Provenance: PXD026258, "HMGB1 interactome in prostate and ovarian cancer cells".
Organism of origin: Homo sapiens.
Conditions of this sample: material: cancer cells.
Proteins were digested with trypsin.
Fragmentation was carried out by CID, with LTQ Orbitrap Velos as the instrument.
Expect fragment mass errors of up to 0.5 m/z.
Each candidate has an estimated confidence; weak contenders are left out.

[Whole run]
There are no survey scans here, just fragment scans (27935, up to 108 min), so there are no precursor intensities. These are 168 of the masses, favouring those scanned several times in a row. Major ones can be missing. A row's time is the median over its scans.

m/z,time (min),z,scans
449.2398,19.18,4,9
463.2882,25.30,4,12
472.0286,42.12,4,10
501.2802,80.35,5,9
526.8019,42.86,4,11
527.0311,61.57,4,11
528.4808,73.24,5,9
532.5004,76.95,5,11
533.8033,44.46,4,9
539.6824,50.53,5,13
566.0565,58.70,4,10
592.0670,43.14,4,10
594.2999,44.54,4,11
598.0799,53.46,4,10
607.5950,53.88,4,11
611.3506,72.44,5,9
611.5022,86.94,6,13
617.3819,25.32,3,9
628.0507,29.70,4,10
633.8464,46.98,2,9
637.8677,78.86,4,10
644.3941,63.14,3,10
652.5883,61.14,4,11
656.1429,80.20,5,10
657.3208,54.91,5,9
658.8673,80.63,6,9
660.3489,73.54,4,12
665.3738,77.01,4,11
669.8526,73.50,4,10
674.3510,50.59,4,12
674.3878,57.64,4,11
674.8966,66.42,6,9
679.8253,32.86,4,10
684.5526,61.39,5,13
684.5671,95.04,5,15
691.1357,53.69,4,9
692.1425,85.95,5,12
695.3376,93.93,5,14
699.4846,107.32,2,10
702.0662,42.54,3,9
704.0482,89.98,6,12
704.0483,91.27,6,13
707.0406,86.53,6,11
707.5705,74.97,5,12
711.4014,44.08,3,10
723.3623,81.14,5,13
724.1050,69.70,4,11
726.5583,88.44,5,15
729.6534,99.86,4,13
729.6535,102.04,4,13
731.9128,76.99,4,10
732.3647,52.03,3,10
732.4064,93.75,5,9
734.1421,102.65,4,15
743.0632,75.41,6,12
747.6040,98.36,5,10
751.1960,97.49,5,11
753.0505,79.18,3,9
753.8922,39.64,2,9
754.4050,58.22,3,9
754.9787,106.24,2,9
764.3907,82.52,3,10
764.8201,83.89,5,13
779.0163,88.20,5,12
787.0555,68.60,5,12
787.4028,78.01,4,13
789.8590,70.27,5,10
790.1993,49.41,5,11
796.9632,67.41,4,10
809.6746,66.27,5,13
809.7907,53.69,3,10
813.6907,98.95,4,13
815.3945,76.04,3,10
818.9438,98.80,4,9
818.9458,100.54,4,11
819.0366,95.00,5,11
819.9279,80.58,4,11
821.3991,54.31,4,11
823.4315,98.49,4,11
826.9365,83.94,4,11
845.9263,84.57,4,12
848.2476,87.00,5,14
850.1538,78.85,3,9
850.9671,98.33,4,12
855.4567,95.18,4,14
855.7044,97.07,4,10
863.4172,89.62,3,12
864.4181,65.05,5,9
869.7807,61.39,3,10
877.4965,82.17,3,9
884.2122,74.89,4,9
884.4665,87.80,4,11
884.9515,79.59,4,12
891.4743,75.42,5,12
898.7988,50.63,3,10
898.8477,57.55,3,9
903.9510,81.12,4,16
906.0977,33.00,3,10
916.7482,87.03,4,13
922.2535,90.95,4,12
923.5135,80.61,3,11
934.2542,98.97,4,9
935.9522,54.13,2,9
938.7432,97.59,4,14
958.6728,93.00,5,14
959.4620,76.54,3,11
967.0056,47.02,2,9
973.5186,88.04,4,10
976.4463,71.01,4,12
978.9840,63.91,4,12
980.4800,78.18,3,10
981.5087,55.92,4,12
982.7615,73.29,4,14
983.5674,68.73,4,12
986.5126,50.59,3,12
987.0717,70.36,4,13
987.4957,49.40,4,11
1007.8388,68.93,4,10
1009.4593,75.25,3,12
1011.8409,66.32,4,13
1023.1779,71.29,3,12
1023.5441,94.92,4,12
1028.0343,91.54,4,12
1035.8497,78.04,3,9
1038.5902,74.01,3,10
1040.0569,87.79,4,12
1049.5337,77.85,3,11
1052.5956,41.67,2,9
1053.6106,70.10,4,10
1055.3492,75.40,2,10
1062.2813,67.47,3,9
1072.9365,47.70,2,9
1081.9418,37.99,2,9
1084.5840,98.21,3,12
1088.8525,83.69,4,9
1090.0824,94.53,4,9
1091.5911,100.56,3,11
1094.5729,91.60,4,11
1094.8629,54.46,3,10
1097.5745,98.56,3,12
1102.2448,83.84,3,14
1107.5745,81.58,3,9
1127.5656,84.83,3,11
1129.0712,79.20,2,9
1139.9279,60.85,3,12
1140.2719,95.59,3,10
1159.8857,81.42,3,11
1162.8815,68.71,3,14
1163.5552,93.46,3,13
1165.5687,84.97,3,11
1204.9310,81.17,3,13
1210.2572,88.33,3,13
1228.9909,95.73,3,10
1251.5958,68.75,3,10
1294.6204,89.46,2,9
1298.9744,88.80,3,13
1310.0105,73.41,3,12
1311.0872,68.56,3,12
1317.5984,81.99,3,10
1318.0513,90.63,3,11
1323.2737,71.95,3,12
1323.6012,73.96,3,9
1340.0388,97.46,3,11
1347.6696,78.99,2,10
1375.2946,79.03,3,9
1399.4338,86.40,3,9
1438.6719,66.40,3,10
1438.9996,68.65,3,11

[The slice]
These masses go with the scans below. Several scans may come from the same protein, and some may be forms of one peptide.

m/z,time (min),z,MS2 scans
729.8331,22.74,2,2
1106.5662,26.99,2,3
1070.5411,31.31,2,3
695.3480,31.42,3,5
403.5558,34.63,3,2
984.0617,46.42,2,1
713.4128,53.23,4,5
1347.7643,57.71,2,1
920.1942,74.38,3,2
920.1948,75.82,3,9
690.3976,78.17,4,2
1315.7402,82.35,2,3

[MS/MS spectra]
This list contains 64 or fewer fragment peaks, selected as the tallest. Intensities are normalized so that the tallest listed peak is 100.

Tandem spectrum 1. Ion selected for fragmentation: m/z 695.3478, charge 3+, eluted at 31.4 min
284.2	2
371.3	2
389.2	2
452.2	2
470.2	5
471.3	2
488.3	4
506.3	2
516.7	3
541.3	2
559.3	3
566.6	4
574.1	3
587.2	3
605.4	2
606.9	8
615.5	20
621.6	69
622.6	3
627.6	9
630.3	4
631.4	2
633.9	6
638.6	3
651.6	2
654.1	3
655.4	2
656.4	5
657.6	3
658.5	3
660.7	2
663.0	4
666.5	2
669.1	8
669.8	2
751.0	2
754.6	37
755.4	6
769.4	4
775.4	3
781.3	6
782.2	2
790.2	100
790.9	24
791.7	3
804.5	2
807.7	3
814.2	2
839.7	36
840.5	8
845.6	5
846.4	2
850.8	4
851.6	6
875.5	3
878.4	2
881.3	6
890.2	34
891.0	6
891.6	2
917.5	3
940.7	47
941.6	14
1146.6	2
Candidate peptides: {"TCTTVAFTQVNSEDKGALAK": 0.90}
Protein: Large ribosomal subunit protein eL8 (RPL7A, P62424)
Peak labels:
b(5)	506.3
b(6)-H2O	559.3
y(12)-H2O++ or y(18)-H2O+++	621.6
b(12)++ or y(18)+++	627.6
y(12)++	630.3
y(14)++	754.6
y(15)++	790.2
y(16)++	839.7
y(17)++	890.2
y(18)++	940.7

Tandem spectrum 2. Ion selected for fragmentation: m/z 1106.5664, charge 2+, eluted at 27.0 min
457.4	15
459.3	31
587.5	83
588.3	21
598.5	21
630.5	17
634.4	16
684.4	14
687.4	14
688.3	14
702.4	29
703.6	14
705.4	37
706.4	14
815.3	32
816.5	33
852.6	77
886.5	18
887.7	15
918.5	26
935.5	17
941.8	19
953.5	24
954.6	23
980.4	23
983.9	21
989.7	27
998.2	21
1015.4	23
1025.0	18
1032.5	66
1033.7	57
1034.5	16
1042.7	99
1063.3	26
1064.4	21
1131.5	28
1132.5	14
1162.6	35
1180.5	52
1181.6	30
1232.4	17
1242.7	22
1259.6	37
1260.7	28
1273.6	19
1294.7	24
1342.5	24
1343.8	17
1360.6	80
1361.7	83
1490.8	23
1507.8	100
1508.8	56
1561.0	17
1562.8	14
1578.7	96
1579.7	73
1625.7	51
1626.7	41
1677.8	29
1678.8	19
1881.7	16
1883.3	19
Candidate peptides: {"KTCTTVAFTQVNSEDKGALAK": 0.90}
Protein: Large ribosomal subunit protein eL8 (RPL7A, P62424)
Peak labels:
y(5)	459.3
y(6)	587.5
y(6) iso1	588.3
y(12)++	630.5
b(6)	634.4
y(7)-H2O	684.4
b(7)-H2O	687.4
b(7)-NH3	688.3
y(7)	702.4
y(7) iso1	703.6
b(7)	705.4
b(7) iso1	706.4
b(8)	852.6
y(9)	918.5
b(9)-H2O	935.5
b(9)	953.5
b(19)++	998.2
y(10)-NH3	1015.4
y(10)	1032.5
y(20)++	1042.7
y(11)	1131.5
y(11) iso1	1132.5
b(11)-H2O	1162.6
b(11)	1180.5
b(11) iso1	1181.6
y(12)	1259.6
y(12) iso1	1260.7
b(12)	1294.7
y(13)	1360.6
y(13) iso1	1361.7
y(14)-NH3	1490.8
y(14)	1507.8
y(14) iso1	1508.8
y(15)	1578.7
y(15) iso1	1579.7
b(15)	1625.7
b(15) iso1	1626.7
y(16)	1677.8
y(16) iso1	1678.8

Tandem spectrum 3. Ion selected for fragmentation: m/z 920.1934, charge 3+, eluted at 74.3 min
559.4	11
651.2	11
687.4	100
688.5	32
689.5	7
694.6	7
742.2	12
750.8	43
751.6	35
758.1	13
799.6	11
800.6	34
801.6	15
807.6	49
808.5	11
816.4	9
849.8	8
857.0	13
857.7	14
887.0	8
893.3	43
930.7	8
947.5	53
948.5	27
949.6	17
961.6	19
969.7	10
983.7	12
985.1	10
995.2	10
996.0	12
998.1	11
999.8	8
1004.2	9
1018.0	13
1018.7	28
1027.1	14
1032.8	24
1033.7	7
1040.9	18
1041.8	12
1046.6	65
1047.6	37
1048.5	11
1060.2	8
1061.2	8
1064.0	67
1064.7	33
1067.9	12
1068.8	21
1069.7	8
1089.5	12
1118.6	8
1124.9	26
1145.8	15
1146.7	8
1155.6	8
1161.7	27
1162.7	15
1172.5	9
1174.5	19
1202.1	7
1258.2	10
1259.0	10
Candidate peptides: {"AQLVVIAHDVDPIELVVFLPALCRK": 0.90}
Protein: Large ribosomal subunit protein eL8 (RPL7A, P62424)
Peak labels:
y(6)	687.4
y(6) iso1	688.5
y(12)++	694.6
b(14)-H2O++ or y(13)-H2O++	742.2
b(14)++ or y(13)++	750.8
y(14)++	799.6
y(7)	800.6
y(7) iso1	801.6
b(15)++	807.6
y(15)++ or b(16)++	857.0
y(8) or b(9)	947.5
y(18)++	1032.8
y(9) or b(10)	1046.6
y(20)++	1124.9
y(10)	1145.8
y(10) iso1	1146.7
b(11)	1161.7
b(11) iso1	1162.7
y(21)++	1174.5

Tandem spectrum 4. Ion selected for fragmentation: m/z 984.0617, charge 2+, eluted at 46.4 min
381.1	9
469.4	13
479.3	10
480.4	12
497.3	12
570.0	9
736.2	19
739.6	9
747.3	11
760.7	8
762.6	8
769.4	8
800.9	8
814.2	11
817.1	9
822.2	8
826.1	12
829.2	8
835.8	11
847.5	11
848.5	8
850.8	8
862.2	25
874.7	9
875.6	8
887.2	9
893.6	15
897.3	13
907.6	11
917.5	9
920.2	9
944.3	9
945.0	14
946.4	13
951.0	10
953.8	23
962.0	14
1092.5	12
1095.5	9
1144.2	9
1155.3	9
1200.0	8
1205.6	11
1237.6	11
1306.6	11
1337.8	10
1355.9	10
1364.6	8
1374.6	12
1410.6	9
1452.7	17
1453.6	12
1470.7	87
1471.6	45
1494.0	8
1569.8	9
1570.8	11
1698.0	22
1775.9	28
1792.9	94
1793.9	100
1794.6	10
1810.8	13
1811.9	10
Candidate peptides: {"RLKVPPAINQFTQALDR": 0.99}
Protein: Large ribosomal subunit protein eL8 (RPL7A, P62424)
Peak labels:
b(3)-NH3	381.1
a(4)	469.4
b(4)-H2O	479.3
b(4)	497.3
b(7)	762.6
a(8)	847.5
y(9)	1092.5
y(10)	1205.6
y(13)-H2O	1452.7
y(13)-H2O iso1	1453.6
y(13)	1470.7
y(13) iso1	1471.6
y(14)	1569.8
y(14) iso1	1570.8
b(16)-NH3	1775.9
b(16)	1792.9
b(16) iso1	1793.9

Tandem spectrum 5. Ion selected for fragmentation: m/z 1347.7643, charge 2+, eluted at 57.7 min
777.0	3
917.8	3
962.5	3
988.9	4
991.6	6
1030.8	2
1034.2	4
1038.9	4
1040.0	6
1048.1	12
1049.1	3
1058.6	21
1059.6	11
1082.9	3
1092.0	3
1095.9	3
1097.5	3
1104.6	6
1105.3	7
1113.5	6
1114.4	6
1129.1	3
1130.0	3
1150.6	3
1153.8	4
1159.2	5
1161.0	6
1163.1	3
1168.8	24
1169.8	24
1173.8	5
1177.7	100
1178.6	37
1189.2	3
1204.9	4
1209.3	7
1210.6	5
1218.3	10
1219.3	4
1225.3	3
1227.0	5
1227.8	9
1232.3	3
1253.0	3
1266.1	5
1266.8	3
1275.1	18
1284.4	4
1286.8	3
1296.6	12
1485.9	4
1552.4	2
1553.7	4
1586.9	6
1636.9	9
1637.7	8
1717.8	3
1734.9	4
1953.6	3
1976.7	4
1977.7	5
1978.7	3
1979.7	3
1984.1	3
Candidate peptides: {"LKVPPAINQFTQALDRQTATQLLK": 0.99}
Protein: Large ribosomal subunit protein eL8 (RPL7A, P62424)
Peak labels:
y(9)	1058.6
y(9) iso1	1059.6
y(20)++	1129.1
y(21)-H2O++	1168.8
y(10)	1173.8
y(21)++	1177.7
b(22)++ or y(22)-H2O++	1218.3
b(23)++	1275.1
y(11)	1286.8
y(13)	1485.9
y(14)	1586.9
b(15)	1636.9
b(15) iso1	1637.7

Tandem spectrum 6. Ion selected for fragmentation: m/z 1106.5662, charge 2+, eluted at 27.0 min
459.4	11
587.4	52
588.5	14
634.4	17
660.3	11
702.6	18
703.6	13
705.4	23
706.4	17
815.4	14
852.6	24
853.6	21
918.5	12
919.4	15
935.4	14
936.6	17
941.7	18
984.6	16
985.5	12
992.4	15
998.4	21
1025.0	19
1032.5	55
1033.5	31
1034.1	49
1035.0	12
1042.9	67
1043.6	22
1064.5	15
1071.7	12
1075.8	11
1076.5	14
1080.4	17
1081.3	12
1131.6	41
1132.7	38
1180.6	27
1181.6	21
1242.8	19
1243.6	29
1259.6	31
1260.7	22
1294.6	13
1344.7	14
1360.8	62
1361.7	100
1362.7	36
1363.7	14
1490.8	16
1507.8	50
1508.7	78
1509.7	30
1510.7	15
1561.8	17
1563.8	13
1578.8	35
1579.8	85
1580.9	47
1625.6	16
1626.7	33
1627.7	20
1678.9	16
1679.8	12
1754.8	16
The same precursor as scan 2 and at about the same time. Shared peaks include that scan's y(9), y(10), y(11), y(12), y(13), y(14), y(15) and y(20)++.
Candidate peptides: {"KTCTTVAFTQVNSEDKGALAK": 0.90}
Protein: Large ribosomal subunit protein eL8 (RPL7A, P62424)
Peak labels:
y(5)	459.4
y(6)	587.4
y(6) iso1	588.5
b(6)	634.4
y(7)	702.6
b(7)	705.4
b(8)	852.6
y(9)	918.5
b(9)-H2O	935.4
b(9)-NH3	936.6
b(18)++	941.7
y(10)	1032.5
y(10) iso1	1033.5
y(20)++	1042.9
b(10)-NH3	1064.5
y(11)	1131.6
b(11)	1180.6
b(11) iso1	1181.6
y(12)	1259.6
y(12) iso1	1260.7
b(12)	1294.6
y(13)	1360.8
y(14)-NH3	1490.8
y(14)	1507.8
y(15)-NH3	1561.8
y(15)	1578.8
b(15)	1625.6

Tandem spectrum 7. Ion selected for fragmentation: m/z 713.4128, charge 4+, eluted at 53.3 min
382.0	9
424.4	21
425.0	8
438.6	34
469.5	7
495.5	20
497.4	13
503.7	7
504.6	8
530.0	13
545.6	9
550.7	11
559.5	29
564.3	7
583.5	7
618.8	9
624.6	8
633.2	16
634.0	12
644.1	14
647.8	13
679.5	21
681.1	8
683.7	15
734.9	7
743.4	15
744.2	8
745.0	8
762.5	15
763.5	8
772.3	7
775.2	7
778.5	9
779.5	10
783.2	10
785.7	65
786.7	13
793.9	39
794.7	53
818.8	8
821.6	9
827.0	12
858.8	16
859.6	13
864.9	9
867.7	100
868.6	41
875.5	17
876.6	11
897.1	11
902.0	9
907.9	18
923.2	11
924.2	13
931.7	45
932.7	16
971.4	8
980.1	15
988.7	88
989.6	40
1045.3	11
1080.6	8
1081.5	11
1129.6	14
Candidate peptides: {"RLKVPPAINQFTQALDRQTATQLLK": 0.99}
Protein: Large ribosomal subunit protein eL8 (RPL7A, P62424)
Peak labels:
b(7)++	382.0
b(8)++	438.6
b(9)++	495.5
b(4)	497.4
y(9)++ or y(14)+++	530.0
b(10)++	559.5
b(11)++	633.2
y(11)++	644.1
y(12)++	679.5
b(12)++	683.7
y(13)++	743.4
b(7)	762.5
b(7) iso1	763.5
b(14)++	783.2
y(21)+++	785.7
y(14)++	793.9
b(22)+++	827.0
y(15)++	867.7
b(8)	875.5
b(8) iso1	876.6
b(16)++	897.1
y(16)++	931.7
y(17)++	988.7
y(18)++	1045.3

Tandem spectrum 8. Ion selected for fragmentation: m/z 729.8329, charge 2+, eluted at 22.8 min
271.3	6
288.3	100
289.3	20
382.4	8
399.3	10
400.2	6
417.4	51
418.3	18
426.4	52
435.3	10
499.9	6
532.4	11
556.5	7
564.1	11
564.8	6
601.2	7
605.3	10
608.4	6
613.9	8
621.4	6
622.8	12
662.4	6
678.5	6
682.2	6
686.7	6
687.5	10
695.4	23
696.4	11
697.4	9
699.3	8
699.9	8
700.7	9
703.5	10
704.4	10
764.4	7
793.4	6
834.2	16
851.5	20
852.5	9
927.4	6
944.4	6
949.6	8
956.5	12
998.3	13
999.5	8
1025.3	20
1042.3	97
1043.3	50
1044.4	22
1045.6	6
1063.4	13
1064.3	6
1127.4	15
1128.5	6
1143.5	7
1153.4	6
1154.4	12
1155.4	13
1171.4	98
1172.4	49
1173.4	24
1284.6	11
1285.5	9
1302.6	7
Candidate peptides: {"TNYNDRYDEIR": 0.99}
Protein: Large ribosomal subunit protein eL8 (RPL7A, P62424)
Peak labels:
y(2)-NH3	271.3
y(2)	288.3
y(3)-H2O	399.3
y(3)	417.4
y(3) iso1	418.3
y(6)++	426.4
y(4)	532.4
b(5)	608.4
y(5)-NH3	678.5
y(5)	695.4
y(5) iso1	696.4
b(6)	764.4
y(6)	851.5
y(6) iso1	852.5
b(7)	927.4
y(7)-NH3	949.6
b(8)	1042.3
b(8) iso1	1043.3
a(9)	1143.5
b(9)-H2O	1153.4
b(9)-NH3	1154.4
b(9)	1171.4
b(9) iso1	1172.4
b(10)	1284.6
b(10) iso1	1285.5

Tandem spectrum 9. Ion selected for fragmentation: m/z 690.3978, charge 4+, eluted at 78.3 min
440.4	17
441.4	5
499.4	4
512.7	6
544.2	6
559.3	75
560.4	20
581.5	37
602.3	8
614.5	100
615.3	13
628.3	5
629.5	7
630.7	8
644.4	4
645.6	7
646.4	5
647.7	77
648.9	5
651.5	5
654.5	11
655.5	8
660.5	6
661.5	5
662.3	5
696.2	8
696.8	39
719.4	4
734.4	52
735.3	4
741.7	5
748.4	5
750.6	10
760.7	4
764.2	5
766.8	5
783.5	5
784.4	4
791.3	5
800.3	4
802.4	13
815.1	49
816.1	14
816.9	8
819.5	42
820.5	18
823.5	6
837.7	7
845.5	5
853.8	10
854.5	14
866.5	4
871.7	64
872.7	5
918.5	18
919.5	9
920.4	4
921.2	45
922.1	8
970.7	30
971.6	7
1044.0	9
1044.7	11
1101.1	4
Candidate peptides: {"KAQLVVIAHDVDPIELVVFLPALCR": 0.90}
Protein: Large ribosomal subunit protein eL8 (RPL7A, P62424)
Peak labels:
y(5)	559.3
y(5) iso1	560.4
b(16)+++	581.5
b(17)+++	614.5
b(12)++	645.6
b(18)+++	647.7
y(6)-H2O	654.5
b(19)+++	696.8
b(20)+++ or b(7)-H2O	734.4
b(14)++	750.6
y(7)-NH3	802.4
b(15)++	815.1
y(7)	819.5
y(7) iso1	820.5
b(8)	823.5
y(23)+++	853.8
b(16)++	871.7
y(8)	918.5
y(8) iso1	919.5
b(17)++	921.2
b(18)++	970.7
b(19)++	1044.0

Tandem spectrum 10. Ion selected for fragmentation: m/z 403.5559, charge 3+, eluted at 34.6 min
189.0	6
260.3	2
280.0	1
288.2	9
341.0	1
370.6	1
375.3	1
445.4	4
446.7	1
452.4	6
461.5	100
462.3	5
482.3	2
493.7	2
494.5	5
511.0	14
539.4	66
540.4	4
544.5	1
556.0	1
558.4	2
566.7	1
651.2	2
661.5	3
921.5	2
Candidate peptides: {"MGVPYCIIKGK": 0.90}
Protein: Large ribosomal subunit protein eL8 (RPL7A, P62424)
Peak labels:
b(2)	189.0
b(3)	288.2
y(4)	445.4
y(8)-H2O++	452.4
y(8)++	461.5
b(9)-H2O++	494.5
y(9)++	511.0
y(10)++	539.4
y(5)	558.4
y(6)	661.5
y(8)	921.5

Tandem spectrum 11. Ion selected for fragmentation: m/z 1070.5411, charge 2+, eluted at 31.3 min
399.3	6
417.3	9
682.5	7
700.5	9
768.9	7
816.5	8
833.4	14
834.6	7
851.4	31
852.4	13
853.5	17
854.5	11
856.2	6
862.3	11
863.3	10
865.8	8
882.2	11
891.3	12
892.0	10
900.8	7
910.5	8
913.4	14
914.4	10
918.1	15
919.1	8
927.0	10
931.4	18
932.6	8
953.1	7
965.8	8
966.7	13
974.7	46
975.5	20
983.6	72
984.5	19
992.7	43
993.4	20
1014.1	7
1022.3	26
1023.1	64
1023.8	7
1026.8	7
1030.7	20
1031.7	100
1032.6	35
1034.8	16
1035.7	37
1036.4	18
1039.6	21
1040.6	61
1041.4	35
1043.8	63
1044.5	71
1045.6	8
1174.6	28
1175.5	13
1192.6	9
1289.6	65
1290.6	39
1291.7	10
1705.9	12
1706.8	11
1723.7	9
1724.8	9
Against scan 8, the neutral mass is about 681.42 Da heavier. Shared peaks include that scan's y(3) and y(6). Moved by the same mass: scan 8's b(5) to 1289.6 (b(11) here), b(8) to 1723.7 (b(14) here).
Candidate peptides: {"LVEAIRTNYNDRYDEIR": 0.90}
Protein: Large ribosomal subunit protein eL8 (RPL7A, P62424)
Peak labels:
y(3)-H2O	399.3
y(3)	417.3
b(6)	682.5
y(6)-H2O	833.4
y(6)	851.4
y(6) iso1	852.4
b(15)++	927.0
b(16)++	983.6
y(16)++	1014.1
b(10)	1174.6
b(10) iso1	1175.5
b(11)	1289.6
b(11) iso1	1290.6
b(14)-H2O	1705.9
b(14)	1723.7
b(14) iso1	1724.8

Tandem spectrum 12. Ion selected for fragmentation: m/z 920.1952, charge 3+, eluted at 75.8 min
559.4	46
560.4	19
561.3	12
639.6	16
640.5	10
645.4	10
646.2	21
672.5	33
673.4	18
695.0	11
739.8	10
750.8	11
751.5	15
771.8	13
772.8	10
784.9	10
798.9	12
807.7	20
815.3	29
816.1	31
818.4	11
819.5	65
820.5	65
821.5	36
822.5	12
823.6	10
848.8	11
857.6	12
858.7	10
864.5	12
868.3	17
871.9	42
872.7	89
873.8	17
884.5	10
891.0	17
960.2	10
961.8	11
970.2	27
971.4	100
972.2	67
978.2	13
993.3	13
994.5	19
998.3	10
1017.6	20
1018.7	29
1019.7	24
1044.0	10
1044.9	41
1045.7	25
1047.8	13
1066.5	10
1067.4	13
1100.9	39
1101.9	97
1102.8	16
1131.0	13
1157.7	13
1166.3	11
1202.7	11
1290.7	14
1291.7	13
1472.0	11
Same neutral mass as scan 9, at another charge, but 2 min earlier. Shared peaks include that scan's b(12)++, b(14)++, b(15)++, b(16)++, y(5) and y(7).
Candidate peptides: {"KAQLVVIAHDVDPIELVVFLPALCR": 0.90}
Protein: Large ribosomal subunit protein eL8 (RPL7A, P62424)
Peak labels:
y(5)	559.4
y(5) iso1	560.4
b(6)	639.6
b(12)++	645.4
y(6)	672.5
y(6) iso1	673.4
b(14)++	750.8
b(15)++	815.3
y(7)	819.5
b(16)++	871.9
b(18)-H2O++	961.8
y(9)	1017.6
b(20)++	1100.9
b(11)-NH3	1157.7

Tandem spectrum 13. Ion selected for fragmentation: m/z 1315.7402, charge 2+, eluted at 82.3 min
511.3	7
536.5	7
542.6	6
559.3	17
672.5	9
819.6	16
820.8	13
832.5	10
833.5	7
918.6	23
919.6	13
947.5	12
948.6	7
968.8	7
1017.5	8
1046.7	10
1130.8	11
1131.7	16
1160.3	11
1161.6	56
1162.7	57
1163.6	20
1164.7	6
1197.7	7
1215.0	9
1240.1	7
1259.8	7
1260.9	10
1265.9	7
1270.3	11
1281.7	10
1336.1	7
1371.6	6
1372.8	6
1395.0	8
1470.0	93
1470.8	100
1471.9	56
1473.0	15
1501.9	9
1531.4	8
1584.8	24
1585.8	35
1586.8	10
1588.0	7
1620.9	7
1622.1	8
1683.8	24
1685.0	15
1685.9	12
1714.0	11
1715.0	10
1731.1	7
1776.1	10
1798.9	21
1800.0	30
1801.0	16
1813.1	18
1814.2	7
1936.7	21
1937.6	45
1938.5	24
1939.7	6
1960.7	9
Relative to scan 3, the neutral mass is about 128.09 Da lighter. Recurring here: scan 3's b(11). Shifted by that mass, divided by the ion's charge: scan 3's y(6) to 559.3 (y(5) here), y(7) to 672.5 (y(6) here), y(10) to 1017.5 (y(9) here), y(18)++ to 968.8 (y(17)++ here).
Candidate peptides: {"AQLVVIAHDVDPIELVVFLPALCR": 0.90}
Protein: Large ribosomal subunit protein eL8 (RPL7A, P62424)
Peak labels:
b(5)	511.3
y(5)	559.3
y(6)	672.5
y(7)	819.6
b(8)	832.5
y(8)	918.6
b(9)	947.5
b(9) iso1	948.6
y(17)++	968.8
y(9)	1017.5
b(10)	1046.7
y(10)	1130.8
b(11)	1161.6
y(11)	1259.8
b(13)	1371.6
y(12)	1372.8
y(13)	1470.0
y(13) iso1	1470.8
y(14)	1584.8
y(15)	1683.8
y(15) iso1	1685.0
y(16)	1798.9

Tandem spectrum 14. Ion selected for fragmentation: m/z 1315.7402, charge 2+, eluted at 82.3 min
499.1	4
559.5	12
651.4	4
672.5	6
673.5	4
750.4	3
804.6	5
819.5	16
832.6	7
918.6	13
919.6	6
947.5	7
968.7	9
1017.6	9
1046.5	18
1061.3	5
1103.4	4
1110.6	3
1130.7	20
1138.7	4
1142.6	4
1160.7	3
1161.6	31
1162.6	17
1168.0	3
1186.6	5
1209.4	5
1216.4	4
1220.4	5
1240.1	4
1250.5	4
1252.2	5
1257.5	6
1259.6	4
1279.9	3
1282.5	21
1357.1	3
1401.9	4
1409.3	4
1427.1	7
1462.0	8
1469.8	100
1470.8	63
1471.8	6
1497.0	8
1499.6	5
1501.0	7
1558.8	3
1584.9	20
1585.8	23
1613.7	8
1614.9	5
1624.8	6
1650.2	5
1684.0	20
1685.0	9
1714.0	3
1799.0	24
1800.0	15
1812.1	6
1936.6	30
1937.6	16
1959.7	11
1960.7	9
Same precursor as scan 13 and at about the same time. The peaks in common include that scan's y(9), y(10), y(11), y(13), y(14), y(15), y(16) and y(17)++.
Candidate peptides: {"AQLVVIAHDVDPIELVVFLPALCR": 0.90}
Protein: Large ribosomal subunit protein eL8 (RPL7A, P62424)
Peak labels:
y(5)	559.5
y(6)	672.5
a(8)	804.6
y(7)	819.5
b(8)	832.6
y(8)	918.6
b(9)	947.5
y(17)++	968.7
y(9)	1017.6
b(10)	1046.5
y(10)	1130.7
b(11)	1161.6
b(11) iso1	1162.6
y(22)++	1216.4
y(11)	1259.6
y(13)	1469.8
y(13) iso1	1470.8
b(14)	1501.0
y(14)	1584.9
a(15)	1585.8
b(15)	1613.7
b(15) iso1	1614.9
y(15)	1684.0
y(15) iso1	1685.0
y(16)	1799.0
y(16) iso1	1800.0
b(17)	1812.1

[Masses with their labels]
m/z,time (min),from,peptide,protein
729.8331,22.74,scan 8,TNYNDRYDEIR,RPL7A
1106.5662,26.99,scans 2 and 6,KTCTTVAFTQVNSEDKGALAK,RPL7A
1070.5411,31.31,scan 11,LVEAIRTNYNDRYDEIR,RPL7A
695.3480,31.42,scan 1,TCTTVAFTQVNSEDKGALAK,RPL7A
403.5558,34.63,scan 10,MGVPYCIIKGK,RPL7A
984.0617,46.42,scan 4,RLKVPPAINQFTQALDR,RPL7A
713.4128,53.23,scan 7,RLKVPPAINQFTQALDRQTATQLLK,RPL7A
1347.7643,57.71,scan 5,LKVPPAINQFTQALDRQTATQLLK,RPL7A
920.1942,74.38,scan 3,AQLVVIAHDVDPIELVVFLPALCRK,RPL7A
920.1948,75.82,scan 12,KAQLVVIAHDVDPIELVVFLPALCR,RPL7A
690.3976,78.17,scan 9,KAQLVVIAHDVDPIELVVFLPALCR,RPL7A
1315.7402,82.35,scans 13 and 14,AQLVVIAHDVDPIELVVFLPALCR,RPL7A

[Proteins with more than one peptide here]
- Scans 1, 2, 3, 4, 5, 6, 7, 8, 9, 10, 11, 12, 13 and 14: 11 peptides of Large ribosomal subunit protein eL8 (RPL7A, P62424). These scans cover residues 73-97, 151-187 and 197-234 of its 266 residues.